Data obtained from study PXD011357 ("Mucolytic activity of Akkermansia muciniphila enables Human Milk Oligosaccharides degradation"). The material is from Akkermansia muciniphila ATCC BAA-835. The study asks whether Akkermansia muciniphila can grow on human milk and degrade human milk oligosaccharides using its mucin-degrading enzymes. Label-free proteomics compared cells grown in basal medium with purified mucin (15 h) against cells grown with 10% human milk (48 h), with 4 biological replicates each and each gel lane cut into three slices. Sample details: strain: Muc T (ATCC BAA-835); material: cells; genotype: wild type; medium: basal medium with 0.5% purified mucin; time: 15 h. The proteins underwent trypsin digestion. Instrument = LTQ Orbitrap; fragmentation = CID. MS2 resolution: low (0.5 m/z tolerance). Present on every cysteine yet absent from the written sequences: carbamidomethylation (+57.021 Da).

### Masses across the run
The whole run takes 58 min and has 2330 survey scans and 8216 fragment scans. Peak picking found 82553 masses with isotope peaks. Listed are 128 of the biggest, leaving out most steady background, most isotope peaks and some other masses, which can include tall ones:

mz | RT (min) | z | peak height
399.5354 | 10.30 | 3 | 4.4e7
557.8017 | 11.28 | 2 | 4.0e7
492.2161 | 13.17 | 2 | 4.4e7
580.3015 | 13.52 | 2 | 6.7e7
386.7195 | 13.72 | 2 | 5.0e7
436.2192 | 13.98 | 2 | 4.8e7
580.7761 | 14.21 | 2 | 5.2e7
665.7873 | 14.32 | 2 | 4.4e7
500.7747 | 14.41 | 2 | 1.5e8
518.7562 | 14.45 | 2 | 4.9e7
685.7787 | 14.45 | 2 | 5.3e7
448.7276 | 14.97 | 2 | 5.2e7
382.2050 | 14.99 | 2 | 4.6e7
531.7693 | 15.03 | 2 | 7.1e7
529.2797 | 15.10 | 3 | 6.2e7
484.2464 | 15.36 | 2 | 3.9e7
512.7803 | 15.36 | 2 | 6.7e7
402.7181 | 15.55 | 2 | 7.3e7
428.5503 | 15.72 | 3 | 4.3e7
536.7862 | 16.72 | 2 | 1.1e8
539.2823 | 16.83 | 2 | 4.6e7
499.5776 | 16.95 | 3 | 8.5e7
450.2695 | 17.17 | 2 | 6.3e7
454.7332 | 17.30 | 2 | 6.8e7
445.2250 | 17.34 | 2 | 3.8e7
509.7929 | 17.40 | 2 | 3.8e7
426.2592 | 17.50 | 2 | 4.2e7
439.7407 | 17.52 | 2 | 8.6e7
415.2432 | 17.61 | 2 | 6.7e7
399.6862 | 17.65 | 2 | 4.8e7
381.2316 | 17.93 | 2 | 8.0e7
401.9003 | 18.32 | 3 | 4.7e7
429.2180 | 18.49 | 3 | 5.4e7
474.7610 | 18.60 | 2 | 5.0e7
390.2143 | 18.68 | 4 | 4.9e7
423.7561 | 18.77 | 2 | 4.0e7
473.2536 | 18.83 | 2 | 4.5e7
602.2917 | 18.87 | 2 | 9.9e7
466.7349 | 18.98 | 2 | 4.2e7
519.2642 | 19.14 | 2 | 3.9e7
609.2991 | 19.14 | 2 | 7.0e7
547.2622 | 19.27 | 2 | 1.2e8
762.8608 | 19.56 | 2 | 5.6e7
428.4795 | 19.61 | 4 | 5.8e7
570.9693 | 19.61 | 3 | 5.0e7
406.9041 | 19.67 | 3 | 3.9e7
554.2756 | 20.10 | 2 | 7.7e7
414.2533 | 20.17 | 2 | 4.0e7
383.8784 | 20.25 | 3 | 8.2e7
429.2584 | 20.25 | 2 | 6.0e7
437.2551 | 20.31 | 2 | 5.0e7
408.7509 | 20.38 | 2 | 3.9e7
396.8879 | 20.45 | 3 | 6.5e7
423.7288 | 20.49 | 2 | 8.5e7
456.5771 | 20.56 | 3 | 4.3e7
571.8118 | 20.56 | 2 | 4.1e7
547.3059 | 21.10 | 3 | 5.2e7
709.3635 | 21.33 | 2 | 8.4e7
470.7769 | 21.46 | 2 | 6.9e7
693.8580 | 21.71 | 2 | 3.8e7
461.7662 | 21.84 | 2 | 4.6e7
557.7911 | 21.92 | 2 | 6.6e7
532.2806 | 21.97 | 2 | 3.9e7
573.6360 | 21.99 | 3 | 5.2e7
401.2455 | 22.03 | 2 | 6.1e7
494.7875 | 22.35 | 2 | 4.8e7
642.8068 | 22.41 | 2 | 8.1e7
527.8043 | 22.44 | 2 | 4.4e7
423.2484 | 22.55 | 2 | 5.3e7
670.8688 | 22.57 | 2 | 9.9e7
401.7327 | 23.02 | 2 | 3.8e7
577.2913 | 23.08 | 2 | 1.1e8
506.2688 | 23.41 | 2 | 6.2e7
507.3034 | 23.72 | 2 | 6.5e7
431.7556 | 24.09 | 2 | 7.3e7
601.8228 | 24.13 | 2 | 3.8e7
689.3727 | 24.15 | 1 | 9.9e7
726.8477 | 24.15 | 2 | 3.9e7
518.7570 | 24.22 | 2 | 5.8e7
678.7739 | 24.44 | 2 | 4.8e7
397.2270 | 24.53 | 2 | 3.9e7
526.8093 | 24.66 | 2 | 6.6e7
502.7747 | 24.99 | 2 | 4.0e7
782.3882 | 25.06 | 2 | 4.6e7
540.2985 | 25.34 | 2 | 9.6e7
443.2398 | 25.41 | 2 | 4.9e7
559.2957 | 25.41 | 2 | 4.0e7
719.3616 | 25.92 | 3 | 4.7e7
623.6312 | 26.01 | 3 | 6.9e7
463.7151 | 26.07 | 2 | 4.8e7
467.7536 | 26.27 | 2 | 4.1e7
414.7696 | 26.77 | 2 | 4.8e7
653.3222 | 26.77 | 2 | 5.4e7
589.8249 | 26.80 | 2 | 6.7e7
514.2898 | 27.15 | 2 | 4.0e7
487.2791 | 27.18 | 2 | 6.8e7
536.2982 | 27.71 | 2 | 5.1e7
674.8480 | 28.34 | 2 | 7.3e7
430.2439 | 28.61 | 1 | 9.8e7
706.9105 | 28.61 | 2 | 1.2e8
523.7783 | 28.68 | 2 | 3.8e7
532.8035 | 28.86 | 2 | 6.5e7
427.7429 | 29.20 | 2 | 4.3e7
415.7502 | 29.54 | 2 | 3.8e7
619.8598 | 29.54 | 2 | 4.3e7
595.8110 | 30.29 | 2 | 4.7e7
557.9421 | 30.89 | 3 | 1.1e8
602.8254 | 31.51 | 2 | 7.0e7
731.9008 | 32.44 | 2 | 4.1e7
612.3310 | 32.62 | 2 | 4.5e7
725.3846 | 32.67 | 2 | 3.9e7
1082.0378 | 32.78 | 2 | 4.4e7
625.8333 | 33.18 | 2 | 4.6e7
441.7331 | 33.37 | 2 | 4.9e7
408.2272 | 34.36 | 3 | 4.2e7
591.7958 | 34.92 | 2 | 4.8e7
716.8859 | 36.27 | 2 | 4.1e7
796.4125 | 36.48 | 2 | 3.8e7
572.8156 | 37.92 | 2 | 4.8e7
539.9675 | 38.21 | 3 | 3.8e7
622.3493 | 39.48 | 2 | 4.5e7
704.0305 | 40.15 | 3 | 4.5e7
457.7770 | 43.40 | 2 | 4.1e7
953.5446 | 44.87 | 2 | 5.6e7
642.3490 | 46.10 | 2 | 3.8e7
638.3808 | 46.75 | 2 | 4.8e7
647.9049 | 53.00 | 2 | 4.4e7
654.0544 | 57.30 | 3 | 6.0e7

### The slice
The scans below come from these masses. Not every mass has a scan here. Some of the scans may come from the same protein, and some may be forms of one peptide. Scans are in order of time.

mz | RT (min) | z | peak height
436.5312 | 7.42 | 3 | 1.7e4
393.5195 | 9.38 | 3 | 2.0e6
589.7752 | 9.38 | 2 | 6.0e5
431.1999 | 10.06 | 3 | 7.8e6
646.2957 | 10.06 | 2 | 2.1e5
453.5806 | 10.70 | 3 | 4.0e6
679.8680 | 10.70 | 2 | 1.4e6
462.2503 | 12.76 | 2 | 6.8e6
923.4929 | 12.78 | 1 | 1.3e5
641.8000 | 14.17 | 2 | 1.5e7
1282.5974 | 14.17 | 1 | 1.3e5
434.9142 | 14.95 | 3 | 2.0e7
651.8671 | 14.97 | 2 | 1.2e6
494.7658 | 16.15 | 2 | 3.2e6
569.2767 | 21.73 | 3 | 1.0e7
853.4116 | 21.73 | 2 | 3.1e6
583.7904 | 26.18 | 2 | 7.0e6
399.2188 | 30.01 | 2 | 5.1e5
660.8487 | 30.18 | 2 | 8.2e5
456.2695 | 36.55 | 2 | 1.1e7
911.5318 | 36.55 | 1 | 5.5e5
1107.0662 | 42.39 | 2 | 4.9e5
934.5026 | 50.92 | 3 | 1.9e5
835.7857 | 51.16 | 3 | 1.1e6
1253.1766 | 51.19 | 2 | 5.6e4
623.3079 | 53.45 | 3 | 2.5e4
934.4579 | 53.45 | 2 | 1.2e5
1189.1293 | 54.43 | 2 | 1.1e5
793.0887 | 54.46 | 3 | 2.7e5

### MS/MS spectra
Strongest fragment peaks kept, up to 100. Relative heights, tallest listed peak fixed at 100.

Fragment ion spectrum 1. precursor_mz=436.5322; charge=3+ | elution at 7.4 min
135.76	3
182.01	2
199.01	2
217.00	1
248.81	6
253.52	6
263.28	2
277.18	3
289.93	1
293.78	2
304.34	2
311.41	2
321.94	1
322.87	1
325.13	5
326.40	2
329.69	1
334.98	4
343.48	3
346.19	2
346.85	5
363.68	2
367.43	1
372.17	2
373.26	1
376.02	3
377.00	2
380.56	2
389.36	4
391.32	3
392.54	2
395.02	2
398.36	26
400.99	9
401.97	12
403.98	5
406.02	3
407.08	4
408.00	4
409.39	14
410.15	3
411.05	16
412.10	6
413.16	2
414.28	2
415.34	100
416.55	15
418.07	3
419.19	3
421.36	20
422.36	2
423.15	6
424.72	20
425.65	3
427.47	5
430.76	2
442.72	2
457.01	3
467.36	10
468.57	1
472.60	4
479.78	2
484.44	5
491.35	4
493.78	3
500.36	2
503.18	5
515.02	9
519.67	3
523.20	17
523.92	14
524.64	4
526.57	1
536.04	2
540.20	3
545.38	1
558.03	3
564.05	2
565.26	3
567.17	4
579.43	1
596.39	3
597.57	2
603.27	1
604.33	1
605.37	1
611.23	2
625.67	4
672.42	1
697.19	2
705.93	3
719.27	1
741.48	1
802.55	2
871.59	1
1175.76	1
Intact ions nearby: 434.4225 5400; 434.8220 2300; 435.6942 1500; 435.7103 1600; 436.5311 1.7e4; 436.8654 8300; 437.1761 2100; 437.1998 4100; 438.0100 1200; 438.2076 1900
Peptide: DM[Oxidation]SRPTHYER [99%]
Source protein: beta-galactosidase (Amuc_0824, B2UQC2)
Ion assignments: {"y3": 467.36, "y6++": 401.97, "y7++": 479.78, "y8++": 523.20, "y9+++": 398.36, "b7++": 421.36}

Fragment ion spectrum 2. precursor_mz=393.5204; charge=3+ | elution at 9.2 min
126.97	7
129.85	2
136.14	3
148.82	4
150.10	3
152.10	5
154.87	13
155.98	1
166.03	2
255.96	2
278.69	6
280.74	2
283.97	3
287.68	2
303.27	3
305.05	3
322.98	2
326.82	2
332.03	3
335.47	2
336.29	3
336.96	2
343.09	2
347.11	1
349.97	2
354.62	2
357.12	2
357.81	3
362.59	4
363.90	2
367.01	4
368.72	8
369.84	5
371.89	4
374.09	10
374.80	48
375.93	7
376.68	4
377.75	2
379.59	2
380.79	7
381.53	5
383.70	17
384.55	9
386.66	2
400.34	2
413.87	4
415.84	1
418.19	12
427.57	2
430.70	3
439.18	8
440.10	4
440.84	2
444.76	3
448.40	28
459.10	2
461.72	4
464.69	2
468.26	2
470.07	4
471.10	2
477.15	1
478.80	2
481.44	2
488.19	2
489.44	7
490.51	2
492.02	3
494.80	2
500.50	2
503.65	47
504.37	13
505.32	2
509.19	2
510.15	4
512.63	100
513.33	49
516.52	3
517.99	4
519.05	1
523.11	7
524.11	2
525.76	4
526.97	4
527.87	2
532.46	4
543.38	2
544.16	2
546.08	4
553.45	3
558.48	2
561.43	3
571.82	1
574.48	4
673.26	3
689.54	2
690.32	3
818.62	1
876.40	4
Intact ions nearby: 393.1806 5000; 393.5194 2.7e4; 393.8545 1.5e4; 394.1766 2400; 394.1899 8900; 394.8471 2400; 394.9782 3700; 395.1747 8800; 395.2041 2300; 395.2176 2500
Peptide: GPEENYADRK [99%]
Source protein: beta-galactosidase (Amuc_0824, B2UQC2)
Ion assignments: {"y2": 303.27, "y3": 418.19, "y6++": 383.70, "y7++": 448.40, "y8++": 512.63, "y9+++": 374.80, "b2": 154.87, "b6": 690.32, "b8": 876.40, "y8-H2O++": 503.65, "y9-H2O+++": 368.72, "Imm-Y": 136.14}

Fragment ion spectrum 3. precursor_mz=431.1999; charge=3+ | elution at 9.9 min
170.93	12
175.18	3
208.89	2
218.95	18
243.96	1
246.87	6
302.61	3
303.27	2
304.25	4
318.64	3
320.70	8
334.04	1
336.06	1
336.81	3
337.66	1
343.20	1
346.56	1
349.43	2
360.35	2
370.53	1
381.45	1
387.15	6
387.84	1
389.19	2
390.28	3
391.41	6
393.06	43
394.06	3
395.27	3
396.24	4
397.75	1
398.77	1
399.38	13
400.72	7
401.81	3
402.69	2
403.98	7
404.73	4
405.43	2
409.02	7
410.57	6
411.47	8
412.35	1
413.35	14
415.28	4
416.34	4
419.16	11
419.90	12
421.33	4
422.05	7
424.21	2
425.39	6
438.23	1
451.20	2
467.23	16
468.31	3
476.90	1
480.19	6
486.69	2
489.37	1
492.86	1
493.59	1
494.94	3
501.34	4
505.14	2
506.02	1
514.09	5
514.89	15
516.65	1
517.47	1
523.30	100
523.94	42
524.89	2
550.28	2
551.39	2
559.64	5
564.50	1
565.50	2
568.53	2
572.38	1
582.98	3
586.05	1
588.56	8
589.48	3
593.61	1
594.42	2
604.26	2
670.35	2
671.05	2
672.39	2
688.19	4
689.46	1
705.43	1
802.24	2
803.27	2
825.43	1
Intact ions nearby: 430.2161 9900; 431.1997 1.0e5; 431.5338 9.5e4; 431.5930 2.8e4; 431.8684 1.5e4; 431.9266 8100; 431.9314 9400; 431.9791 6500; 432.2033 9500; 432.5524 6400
Compared with scan 1, the neutral mass is about 16.00 Da lighter. Recurring here: scan 1's y3 and y8++. Shifted by that mass, divided by the ion's charge: that scan's b7++ to 413.35, y9+++ to 393.06.
Peptide: DMSRPTHYER [99%]
Source protein: beta-galactosidase (Amuc_0824, B2UQC2)
Ion assignments: {"y1": 175.18, "y2": 304.25, "y3": 467.23, "y8++": 523.30, "y9++": 588.56, "y9+++": 393.06, "b7++": 413.35, "a2": 218.95, "y3 isotope": 468.31}

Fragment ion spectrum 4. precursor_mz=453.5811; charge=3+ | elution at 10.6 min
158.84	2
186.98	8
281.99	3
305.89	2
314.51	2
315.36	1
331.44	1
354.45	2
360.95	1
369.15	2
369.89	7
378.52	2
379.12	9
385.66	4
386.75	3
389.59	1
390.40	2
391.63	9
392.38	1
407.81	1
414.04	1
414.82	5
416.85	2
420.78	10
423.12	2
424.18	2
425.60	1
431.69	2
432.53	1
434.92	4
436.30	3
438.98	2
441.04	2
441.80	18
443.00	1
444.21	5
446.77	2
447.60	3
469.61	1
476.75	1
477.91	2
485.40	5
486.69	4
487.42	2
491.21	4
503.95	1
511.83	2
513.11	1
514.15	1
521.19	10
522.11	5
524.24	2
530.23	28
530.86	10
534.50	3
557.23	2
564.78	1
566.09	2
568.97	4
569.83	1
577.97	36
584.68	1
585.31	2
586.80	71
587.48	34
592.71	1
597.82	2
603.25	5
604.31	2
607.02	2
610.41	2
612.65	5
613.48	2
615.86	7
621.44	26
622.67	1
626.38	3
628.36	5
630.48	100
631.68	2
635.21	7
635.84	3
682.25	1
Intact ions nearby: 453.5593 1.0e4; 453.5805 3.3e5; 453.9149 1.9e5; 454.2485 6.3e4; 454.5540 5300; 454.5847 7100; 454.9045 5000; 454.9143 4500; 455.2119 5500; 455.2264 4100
Peptide: VSLSTDKHTVSGK [99%]
Source protein: beta-galactosidase (Amuc_0824, B2UQC2)
Ion assignments: {"y5": 491.21, "y6": 628.36, "y7++": 379.12, "y8++": 436.30, "y9++": 486.69, "y10++": 530.23, "y11++": 586.80, "y11+++": 391.63, "y12++": 630.48, "y12+++": 420.78, "b2": 186.98, "b6": 603.25, "b9++": 485.40, "y10-H2O++": 521.19, "y12-H2O++": 621.44, "b4-H2O": 369.15, "b11++ or y11-H2O++": 577.97, "b6 isotope": 604.31}

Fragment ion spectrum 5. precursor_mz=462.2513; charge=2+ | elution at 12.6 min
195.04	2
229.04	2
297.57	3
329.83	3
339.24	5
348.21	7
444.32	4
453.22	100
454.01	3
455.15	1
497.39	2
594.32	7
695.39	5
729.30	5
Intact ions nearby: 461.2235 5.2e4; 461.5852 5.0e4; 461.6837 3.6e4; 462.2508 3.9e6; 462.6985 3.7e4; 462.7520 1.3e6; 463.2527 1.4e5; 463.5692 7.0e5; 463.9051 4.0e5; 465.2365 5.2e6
Peptide: LDTPPAGPR [90%]
Source protein: beta-galactosidase (Amuc_0824, B2UQC2)
Ion assignments: {"y5": 497.39, "y6": 594.32, "y6++": 297.57, "y7": 695.39, "y7++": 348.21, "b2": 229.04, "y7-H2O++": 339.24, "parent-H2O++": 453.22}

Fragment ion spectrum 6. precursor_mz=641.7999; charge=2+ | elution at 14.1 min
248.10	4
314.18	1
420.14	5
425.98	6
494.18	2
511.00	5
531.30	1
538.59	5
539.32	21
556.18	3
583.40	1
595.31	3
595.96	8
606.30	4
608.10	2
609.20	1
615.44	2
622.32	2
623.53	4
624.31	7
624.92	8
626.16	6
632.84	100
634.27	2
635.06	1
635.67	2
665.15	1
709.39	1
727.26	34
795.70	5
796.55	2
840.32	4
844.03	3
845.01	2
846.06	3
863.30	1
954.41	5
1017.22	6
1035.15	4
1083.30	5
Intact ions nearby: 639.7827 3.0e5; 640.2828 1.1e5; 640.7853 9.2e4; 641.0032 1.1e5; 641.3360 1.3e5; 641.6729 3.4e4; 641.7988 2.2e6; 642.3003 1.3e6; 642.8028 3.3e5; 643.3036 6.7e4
Peptide: QAENISGYGDTK [99%]
Source protein: beta-galactosidase (Amuc_0824, B2UQC2)
Ion assignments: {"y2": 248.10, "y4": 420.14, "y7": 727.26, "y8": 840.32, "y9": 954.41, "y10": 1083.30, "b5": 556.18, "b8": 863.30, "b4-NH3": 425.98, "b5-NH3": 539.32, "b10-H2O": 1017.22, "parent-H2O++": 632.84}

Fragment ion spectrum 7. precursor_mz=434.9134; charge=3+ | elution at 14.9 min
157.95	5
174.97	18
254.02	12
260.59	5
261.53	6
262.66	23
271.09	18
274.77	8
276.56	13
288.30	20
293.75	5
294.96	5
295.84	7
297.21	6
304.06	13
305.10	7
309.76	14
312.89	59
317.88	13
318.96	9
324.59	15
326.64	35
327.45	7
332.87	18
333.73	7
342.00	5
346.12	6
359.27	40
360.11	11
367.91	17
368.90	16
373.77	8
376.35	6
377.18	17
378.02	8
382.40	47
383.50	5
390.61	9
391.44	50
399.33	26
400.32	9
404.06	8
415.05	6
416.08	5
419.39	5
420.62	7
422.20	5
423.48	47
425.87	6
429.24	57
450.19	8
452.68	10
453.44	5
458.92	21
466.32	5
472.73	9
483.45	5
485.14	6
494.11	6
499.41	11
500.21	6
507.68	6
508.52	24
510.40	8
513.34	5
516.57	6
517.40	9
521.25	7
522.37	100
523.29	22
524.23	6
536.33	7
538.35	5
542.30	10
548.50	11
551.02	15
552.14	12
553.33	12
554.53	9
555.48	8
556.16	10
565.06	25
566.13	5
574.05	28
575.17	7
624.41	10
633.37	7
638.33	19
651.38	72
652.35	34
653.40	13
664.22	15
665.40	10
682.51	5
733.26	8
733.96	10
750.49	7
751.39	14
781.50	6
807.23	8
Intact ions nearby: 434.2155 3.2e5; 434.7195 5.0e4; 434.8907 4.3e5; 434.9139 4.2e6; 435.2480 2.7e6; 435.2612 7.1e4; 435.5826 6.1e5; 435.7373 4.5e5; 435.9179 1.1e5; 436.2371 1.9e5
Peptide: NRKPGVEYALR [99%]
Source protein: beta-galactosidase (Amuc_0824, B2UQC2)
Ion assignments: {"y1": 174.97, "y2": 288.30, "y3": 359.27, "y4": 522.37, "y5": 651.38, "y6": 750.49, "y8++": 452.68, "b2": 271.09, "b3": 399.33, "b7": 781.50, "b7++": 391.44, "b8++": 472.73, "b10++": 565.06, "b6++ or y5++": 326.64, "parent-H2O+++": 429.24, "y3 isotope": 360.11, "b3 isotope": 400.32, "y4 isotope": 523.29}

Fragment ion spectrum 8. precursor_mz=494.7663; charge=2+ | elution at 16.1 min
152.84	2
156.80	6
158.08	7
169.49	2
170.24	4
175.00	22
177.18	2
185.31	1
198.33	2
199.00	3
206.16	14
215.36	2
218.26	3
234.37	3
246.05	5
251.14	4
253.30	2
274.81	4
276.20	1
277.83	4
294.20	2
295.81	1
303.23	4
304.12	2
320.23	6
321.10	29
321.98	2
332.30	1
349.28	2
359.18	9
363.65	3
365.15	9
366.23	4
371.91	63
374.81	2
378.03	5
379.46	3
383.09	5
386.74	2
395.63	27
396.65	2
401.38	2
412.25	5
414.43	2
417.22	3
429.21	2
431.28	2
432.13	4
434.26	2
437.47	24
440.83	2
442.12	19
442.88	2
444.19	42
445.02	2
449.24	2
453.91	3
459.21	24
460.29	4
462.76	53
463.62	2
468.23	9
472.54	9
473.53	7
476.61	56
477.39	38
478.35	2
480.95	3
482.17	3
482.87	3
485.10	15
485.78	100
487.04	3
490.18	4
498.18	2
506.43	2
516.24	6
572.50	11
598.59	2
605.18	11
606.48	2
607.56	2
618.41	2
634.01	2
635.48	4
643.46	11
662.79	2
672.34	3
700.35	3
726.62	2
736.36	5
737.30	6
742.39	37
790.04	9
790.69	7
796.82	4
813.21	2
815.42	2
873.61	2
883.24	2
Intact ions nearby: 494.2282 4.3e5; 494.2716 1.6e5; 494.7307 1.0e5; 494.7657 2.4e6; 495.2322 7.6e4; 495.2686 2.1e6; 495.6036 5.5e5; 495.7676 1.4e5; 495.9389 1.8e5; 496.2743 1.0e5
Peptide: TPM[Oxidation]AVNALR [95%]
Source protein: beta-galactosidase (Amuc_0824, B2UQC2)
Ion assignments: {"y1": 175.00, "y3": 359.18, "y5": 572.50, "y6": 643.46, "y8++": 444.19, "b4": 417.22, "b5": 516.24, "parent-H2O++": 485.78}

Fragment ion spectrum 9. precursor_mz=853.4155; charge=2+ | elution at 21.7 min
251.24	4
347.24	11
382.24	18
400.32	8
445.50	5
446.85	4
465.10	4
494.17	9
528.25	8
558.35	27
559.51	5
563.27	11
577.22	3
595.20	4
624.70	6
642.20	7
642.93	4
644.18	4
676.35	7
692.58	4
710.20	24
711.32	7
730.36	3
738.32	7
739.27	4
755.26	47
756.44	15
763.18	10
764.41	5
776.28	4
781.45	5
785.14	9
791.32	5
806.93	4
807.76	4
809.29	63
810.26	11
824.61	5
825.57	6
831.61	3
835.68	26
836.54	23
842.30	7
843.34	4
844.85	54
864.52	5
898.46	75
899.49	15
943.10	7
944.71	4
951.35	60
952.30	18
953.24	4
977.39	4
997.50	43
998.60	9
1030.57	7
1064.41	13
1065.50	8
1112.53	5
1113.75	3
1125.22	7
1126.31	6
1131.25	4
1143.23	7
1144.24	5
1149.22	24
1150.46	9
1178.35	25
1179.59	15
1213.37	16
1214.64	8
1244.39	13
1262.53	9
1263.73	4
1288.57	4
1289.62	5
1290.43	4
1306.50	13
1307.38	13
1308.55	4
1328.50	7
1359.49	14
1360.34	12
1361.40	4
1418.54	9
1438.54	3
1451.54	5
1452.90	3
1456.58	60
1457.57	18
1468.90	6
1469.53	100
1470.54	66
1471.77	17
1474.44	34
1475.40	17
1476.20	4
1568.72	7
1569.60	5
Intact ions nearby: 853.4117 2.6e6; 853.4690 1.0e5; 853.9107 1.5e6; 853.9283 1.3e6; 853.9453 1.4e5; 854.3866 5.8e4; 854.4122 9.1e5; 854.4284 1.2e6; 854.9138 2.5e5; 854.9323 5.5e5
Peptide: HVYQNISTSLTDDGR [99%]
Source protein: beta-galactosidase (Amuc_0824, B2UQC2)
Ion assignments: {"y7": 763.18, "y7++": 382.24, "y9": 951.35, "y10": 1064.41, "y11": 1178.35, "y12": 1306.50, "y13": 1469.53, "y14": 1568.72, "b4": 528.25, "b5": 642.20, "b6": 755.26, "b7": 842.30, "b11": 1244.39, "b12": 1359.49, "b13": 1474.44, "y12-H2O": 1288.57, "y13-H2O": 1451.54, "b6-NH3": 738.32, "b13-H2O": 1456.58, "y5 or b10-H2O++": 563.27, "b6-NH3 isotope": 739.27, "b6 isotope": 756.44, "b7 isotope": 843.34, "y9 isotope": 952.30, "y10 isotope": 1065.50, "y12 isotope": 1307.38, "b12 isotope": 1360.34, "y13 isotope": 1470.54, "b13 isotope": 1475.40, "y14 isotope": 1569.60}

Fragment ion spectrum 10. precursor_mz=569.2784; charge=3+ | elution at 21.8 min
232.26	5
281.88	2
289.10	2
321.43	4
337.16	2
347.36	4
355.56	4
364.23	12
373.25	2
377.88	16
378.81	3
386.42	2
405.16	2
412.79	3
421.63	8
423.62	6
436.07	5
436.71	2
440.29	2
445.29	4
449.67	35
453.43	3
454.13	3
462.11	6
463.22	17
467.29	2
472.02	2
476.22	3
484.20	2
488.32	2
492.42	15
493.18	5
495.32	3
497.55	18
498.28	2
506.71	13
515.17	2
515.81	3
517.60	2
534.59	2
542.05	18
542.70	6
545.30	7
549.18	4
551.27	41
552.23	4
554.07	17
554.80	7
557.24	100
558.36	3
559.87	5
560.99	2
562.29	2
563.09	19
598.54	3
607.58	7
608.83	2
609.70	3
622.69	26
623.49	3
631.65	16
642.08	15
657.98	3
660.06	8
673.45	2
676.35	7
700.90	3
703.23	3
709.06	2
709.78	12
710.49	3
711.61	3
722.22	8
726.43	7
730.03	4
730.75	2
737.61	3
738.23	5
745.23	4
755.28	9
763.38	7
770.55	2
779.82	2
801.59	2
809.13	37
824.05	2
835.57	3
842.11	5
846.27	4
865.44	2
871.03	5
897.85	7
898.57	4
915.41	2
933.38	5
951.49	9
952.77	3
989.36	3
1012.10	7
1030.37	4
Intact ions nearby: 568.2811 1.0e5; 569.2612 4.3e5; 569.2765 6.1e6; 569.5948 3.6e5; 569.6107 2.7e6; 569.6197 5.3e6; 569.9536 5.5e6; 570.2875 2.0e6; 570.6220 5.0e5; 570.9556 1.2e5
The same neutral mass as scan 9, in a different charge state and at about the same time. Recurring here: scan 9's b5, b6, y7 and y9.
Peptide: HVYQNISTSLTDDGR [99%]
Source protein: beta-galactosidase (Amuc_0824, B2UQC2)
Ion assignments: {"y4": 462.11, "y5": 563.09, "y6": 676.35, "y7": 763.38, "y9": 951.49, "b5": 642.08, "b6": 755.28, "b7++": 421.63, "b9": 1030.37, "b11++": 622.69, "b8-H2O++": 463.22, "b9-H2O++": 506.71}

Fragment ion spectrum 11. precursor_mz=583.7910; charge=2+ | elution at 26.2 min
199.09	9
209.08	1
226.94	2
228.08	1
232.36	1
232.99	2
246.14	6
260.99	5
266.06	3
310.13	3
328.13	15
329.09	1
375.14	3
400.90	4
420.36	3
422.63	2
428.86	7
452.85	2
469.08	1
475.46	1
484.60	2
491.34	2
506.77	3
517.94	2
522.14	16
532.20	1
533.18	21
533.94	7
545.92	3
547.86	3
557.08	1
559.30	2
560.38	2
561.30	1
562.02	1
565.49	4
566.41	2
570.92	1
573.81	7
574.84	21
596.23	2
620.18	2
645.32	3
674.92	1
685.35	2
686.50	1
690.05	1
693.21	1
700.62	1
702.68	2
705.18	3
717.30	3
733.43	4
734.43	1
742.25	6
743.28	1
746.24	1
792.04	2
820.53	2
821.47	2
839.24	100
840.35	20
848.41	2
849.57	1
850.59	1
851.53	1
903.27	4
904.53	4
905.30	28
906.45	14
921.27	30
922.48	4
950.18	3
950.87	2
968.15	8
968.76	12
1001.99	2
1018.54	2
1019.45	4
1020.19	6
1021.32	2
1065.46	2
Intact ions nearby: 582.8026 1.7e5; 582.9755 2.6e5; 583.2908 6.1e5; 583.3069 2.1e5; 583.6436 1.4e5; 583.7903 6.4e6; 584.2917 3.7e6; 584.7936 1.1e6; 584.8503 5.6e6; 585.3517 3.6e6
Peptide: TPEPGYFEVK [99%]
Source protein: beta-galactosidase (Amuc_0824, B2UQC2)
Ion assignments: {"y2": 246.14, "y3": 375.14, "y4": 522.14, "y5": 685.35, "y6": 742.25, "y7": 839.24, "y9++": 533.18, "b2": 199.09, "b3": 328.13, "b6": 645.32, "b8": 921.27, "b9": 1020.19, "b3-H2O": 310.13, "b8-H2O": 903.27, "parent-H2O++": 574.84, "y5 isotope": 686.50, "y6 isotope": 743.28, "y7 isotope": 840.35, "b9 isotope": 1021.32}

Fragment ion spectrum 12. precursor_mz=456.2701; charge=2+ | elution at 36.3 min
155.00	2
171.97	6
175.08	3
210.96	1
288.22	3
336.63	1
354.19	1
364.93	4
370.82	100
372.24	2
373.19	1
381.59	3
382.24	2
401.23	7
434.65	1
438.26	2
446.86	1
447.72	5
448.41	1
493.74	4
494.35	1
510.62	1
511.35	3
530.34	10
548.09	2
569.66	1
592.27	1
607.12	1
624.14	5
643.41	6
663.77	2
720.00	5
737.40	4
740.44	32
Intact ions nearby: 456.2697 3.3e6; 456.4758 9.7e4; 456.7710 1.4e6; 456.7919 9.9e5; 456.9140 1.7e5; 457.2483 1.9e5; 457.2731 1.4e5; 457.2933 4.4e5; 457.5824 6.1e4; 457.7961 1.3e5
Peptide: GNPLELLR [99%]
Source protein: beta-galactosidase (Amuc_0824, B2UQC2)
Ion assignments: {"y1": 175.08, "y2": 288.22, "y3": 401.23, "y4": 530.34, "y5": 643.41, "y6": 740.44, "y6++": 370.82, "b2": 171.97, "b4": 382.24, "b5": 511.35, "b7": 737.40}

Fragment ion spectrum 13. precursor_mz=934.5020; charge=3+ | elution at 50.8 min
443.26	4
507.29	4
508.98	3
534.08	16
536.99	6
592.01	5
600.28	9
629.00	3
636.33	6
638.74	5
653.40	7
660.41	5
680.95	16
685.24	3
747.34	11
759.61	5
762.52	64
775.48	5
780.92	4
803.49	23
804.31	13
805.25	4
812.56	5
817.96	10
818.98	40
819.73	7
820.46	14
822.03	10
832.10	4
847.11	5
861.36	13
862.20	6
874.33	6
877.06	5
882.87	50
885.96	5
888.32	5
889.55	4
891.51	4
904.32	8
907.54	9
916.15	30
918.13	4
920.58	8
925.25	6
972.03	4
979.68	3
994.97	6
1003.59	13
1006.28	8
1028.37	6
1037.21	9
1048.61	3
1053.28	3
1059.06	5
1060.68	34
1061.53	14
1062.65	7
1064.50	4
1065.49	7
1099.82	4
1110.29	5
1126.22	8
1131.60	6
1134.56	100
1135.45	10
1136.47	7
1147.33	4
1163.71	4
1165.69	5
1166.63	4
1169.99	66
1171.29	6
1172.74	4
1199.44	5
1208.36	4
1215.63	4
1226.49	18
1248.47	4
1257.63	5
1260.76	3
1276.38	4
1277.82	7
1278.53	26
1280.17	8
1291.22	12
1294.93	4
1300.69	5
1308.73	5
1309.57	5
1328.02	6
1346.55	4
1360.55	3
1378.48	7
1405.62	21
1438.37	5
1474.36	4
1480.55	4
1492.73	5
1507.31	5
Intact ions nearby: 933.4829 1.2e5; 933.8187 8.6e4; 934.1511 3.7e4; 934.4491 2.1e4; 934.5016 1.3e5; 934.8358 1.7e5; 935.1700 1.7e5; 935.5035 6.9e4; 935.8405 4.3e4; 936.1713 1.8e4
Peptide: GYELAFDQLQLPVQGDLPVFKAPAGK [99%]
Source protein: beta-galactosidase (Amuc_0824, B2UQC2)
Ion assignments: {"y12": 1199.44, "y12++": 600.28, "y15++": 762.52, "y16++": 818.98, "y17++": 882.87, "y19++": 1003.59, "y20++": 1060.68, "y21++": 1134.56, "y22++": 1169.99, "y23++": 1226.49, "y24+++": 861.36, "b5": 534.08, "b9": 1037.21, "b11": 1278.53}

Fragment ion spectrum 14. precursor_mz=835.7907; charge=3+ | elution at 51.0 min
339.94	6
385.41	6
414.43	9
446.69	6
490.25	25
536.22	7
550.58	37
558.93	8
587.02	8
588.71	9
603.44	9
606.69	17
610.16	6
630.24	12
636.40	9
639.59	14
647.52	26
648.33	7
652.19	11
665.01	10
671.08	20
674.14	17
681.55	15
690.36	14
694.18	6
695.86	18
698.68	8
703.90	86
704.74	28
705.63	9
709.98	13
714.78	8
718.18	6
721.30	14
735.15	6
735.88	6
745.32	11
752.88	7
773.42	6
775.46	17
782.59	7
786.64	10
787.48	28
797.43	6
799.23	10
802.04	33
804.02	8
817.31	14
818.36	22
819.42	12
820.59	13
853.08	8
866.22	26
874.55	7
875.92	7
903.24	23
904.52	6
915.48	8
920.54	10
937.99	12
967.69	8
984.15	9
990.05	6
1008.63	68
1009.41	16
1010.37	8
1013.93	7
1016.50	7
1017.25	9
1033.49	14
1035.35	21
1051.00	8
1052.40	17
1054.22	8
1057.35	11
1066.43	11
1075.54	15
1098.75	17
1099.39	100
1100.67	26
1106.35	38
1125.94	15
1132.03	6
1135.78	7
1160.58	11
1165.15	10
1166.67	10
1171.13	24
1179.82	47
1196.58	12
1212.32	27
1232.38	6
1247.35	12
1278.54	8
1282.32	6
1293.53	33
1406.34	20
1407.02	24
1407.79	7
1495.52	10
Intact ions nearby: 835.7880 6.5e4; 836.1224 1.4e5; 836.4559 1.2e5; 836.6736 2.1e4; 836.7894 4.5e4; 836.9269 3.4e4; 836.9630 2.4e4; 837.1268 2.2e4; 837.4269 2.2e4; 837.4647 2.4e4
Peptide: KGYELAFDQLQLPVQGDLPVFK [99%]
Source protein: beta-galactosidase (Amuc_0824, B2UQC2)
Ion assignments: {"y4": 490.25, "y6": 718.18, "y7": 775.46, "y8": 903.24, "y10": 1099.39, "y10++": 550.58, "y11++": 606.69, "y12++": 671.08, "y20++": 1160.58, "b9": 1052.40, "b11": 1293.53, "b11++": 647.52, "b12++": 703.90, "b14++": 802.04, "b15++": 866.22, "b18++": 1008.63, "b19++": 1057.35, "b20++": 1106.35, "b21++": 1179.82, "b9-NH3": 1035.35, "b21-H2O++": 1171.13}

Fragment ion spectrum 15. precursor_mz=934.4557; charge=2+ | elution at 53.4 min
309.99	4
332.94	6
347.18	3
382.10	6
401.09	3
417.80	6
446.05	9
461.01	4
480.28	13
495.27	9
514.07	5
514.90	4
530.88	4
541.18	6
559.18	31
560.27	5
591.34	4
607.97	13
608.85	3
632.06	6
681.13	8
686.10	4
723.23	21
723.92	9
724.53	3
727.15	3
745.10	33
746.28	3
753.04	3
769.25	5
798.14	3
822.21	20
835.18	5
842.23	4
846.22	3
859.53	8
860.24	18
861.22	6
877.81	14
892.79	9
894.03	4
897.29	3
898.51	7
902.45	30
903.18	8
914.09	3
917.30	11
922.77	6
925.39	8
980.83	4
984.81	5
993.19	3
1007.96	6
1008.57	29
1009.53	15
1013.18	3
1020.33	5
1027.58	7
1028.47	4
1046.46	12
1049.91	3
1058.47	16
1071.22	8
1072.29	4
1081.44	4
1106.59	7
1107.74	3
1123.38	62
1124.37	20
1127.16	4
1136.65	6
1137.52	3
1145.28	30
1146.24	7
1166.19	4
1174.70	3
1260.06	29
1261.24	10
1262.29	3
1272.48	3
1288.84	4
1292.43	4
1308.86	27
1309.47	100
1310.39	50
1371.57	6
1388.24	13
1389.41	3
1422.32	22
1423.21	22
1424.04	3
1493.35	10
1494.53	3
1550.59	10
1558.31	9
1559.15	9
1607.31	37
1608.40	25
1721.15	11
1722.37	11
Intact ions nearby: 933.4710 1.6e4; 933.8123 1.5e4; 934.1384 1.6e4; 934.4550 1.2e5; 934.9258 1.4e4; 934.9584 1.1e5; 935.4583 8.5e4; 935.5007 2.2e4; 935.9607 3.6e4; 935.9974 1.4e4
Peptide: IM[Oxidation]GGAIWDWVDQGLYK [99%]
Source protein: beta-galactosidase (Amuc_0824, B2UQC2)
Ion assignments: {"y2": 309.99, "y4": 480.28, "y5": 607.97, "y6": 723.23, "y7": 822.21, "y8": 1008.57, "y9": 1123.38, "y10": 1309.47, "y11": 1422.32, "y12": 1493.35, "y13": 1550.59, "y14": 1607.31, "y15++": 877.81, "b5": 446.05, "b6": 559.18, "b7": 745.10, "b8": 860.24, "b9": 1046.46, "b10": 1145.28, "b12": 1388.24, "y10-NH3": 1292.43, "b6-H2O": 541.18, "b7-H2O": 727.15, "b8-H2O": 842.23, "b12-NH3": 1371.57, "parent-H2O++": 925.39, "b6 isotope": 560.27, "y5 isotope": 608.85, "b7 isotope": 746.28, "b8 isotope": 861.22, "y8 isotope": 1009.53, "y9 isotope": 1124.37, "b10 isotope": 1146.24, "y10 isotope": 1310.39, "b12 isotope": 1389.41, "y11 isotope": 1423.21, "y12 isotope": 1494.53, "y14 isotope": 1608.40}

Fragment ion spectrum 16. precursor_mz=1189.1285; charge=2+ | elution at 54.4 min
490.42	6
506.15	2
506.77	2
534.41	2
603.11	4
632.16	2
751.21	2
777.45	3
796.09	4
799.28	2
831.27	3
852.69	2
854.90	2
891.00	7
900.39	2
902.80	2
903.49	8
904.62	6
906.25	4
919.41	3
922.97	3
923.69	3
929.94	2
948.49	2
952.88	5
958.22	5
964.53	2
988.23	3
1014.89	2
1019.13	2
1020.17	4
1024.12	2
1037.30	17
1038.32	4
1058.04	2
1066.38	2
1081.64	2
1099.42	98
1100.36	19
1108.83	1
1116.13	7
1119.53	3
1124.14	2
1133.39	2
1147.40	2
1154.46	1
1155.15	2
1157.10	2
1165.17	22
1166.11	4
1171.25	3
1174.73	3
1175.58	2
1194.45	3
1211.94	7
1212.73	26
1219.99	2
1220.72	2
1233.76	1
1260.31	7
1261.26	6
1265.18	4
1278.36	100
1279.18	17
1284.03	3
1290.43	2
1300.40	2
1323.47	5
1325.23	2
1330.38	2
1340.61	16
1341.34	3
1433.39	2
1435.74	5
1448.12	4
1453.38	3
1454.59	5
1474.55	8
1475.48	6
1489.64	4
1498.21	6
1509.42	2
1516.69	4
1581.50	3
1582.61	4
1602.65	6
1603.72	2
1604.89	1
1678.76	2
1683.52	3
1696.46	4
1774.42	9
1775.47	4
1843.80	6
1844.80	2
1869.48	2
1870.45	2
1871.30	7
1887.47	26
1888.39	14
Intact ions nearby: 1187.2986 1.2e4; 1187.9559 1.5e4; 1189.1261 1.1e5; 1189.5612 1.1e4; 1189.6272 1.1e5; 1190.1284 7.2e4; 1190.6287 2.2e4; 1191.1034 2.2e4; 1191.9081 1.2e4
Relative to scan 14, the neutral mass is about 128.11 Da lighter. Shared peaks include scan 14's y8 and y10. Shifted by that mass: that scan's b11 to 1165.17 (b10 here).
Peptide: GYELAFDQLQLPVQGDLPVFK [99%]
Source protein: beta-galactosidase (Amuc_0824, B2UQC2)
Ion assignments: {"y5": 603.11, "y8": 903.49, "y10": 1099.42, "y11": 1212.73, "y12": 1340.61, "y16": 1843.80, "b7": 796.09, "b9": 1037.30, "b10": 1165.17, "b11": 1278.36, "b13": 1474.55, "b14": 1602.65, "b16": 1774.42, "y11-H2O": 1194.45, "y12-NH3": 1323.47, "y13-H2O": 1435.74, "y15-H2O": 1678.76, "b8-H2O": 906.25, "b9-NH3": 1020.17, "b10-H2O": 1147.40, "b11-H2O": 1260.31, "y8 isotope": 904.62, "b9 isotope": 1038.32, "y10 isotope": 1100.36, "b10 isotope": 1166.11, "b11-H2O isotope": 1261.26, "b11 isotope": 1279.18, "b13 isotope": 1475.48, "b14 isotope": 1603.72, "b16 isotope": 1775.47, "y16 isotope": 1844.80}

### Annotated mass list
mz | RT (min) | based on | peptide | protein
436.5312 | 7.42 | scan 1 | DM[Oxidation]SRPTHYER | beta-galactosidase (B2UQC2)
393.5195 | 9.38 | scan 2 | GPEENYADRK | beta-galactosidase (B2UQC2)
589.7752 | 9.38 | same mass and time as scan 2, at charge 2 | GPEENYADRK | beta-galactosidase (B2UQC2)
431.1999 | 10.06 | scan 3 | DMSRPTHYER | beta-galactosidase (B2UQC2)
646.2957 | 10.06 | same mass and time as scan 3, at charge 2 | DMSRPTHYER | beta-galactosidase (B2UQC2)
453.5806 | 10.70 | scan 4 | VSLSTDKHTVSGK | beta-galactosidase (B2UQC2)
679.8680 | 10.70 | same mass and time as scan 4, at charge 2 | VSLSTDKHTVSGK | beta-galactosidase (B2UQC2)
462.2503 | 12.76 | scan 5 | LDTPPAGPR | beta-galactosidase (B2UQC2)
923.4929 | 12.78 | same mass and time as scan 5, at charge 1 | LDTPPAGPR | beta-galactosidase (B2UQC2)
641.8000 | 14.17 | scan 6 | QAENISGYGDTK | beta-galactosidase (B2UQC2)
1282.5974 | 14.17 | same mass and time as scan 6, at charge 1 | QAENISGYGDTK | beta-galactosidase (B2UQC2)
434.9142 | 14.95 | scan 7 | NRKPGVEYALR | beta-galactosidase (B2UQC2)
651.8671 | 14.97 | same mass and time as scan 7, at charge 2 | NRKPGVEYALR | beta-galactosidase (B2UQC2)
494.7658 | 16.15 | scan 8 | TPM[Oxidation]AVNALR | beta-galactosidase (B2UQC2)
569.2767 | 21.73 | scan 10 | HVYQNISTSLTDDGR | beta-galactosidase (B2UQC2)
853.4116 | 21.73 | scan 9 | HVYQNISTSLTDDGR | beta-galactosidase (B2UQC2)
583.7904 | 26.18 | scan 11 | TPEPGYFEVK | beta-galactosidase (B2UQC2)
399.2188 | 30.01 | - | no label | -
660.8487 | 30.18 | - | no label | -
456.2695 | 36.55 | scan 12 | GNPLELLR | beta-galactosidase (B2UQC2)
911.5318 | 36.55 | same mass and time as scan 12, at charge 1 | GNPLELLR | beta-galactosidase (B2UQC2)
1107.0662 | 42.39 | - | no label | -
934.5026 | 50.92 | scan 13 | GYELAFDQLQLPVQGDLPVFKAPAGK | beta-galactosidase (B2UQC2)
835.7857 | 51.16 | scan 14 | KGYELAFDQLQLPVQGDLPVFK | beta-galactosidase (B2UQC2)
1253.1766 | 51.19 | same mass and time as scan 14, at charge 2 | KGYELAFDQLQLPVQGDLPVFK | beta-galactosidase (B2UQC2)
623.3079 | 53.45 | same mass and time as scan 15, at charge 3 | IM[Oxidation]GGAIWDWVDQGLYK | beta-galactosidase (B2UQC2)
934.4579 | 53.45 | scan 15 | IM[Oxidation]GGAIWDWVDQGLYK | beta-galactosidase (B2UQC2)
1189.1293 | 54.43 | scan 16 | GYELAFDQLQLPVQGDLPVFK | beta-galactosidase (B2UQC2)
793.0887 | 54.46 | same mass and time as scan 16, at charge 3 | GYELAFDQLQLPVQGDLPVFK | beta-galactosidase (B2UQC2)

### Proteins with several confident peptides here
- Scans 1, 2, 3, 4, 5, 6, 7, 8, 9, 10, 11, 12, 13, 14, 15 and 16: 14 peptides of beta-galactosidase (Amuc_0824, B2UQC2). These scans cover residues 545-554, 614-629, 664-688, 721-729, 744-754, 768-807, 833-841, 890-901, 942-949 and 969-978 of its 1264 residues.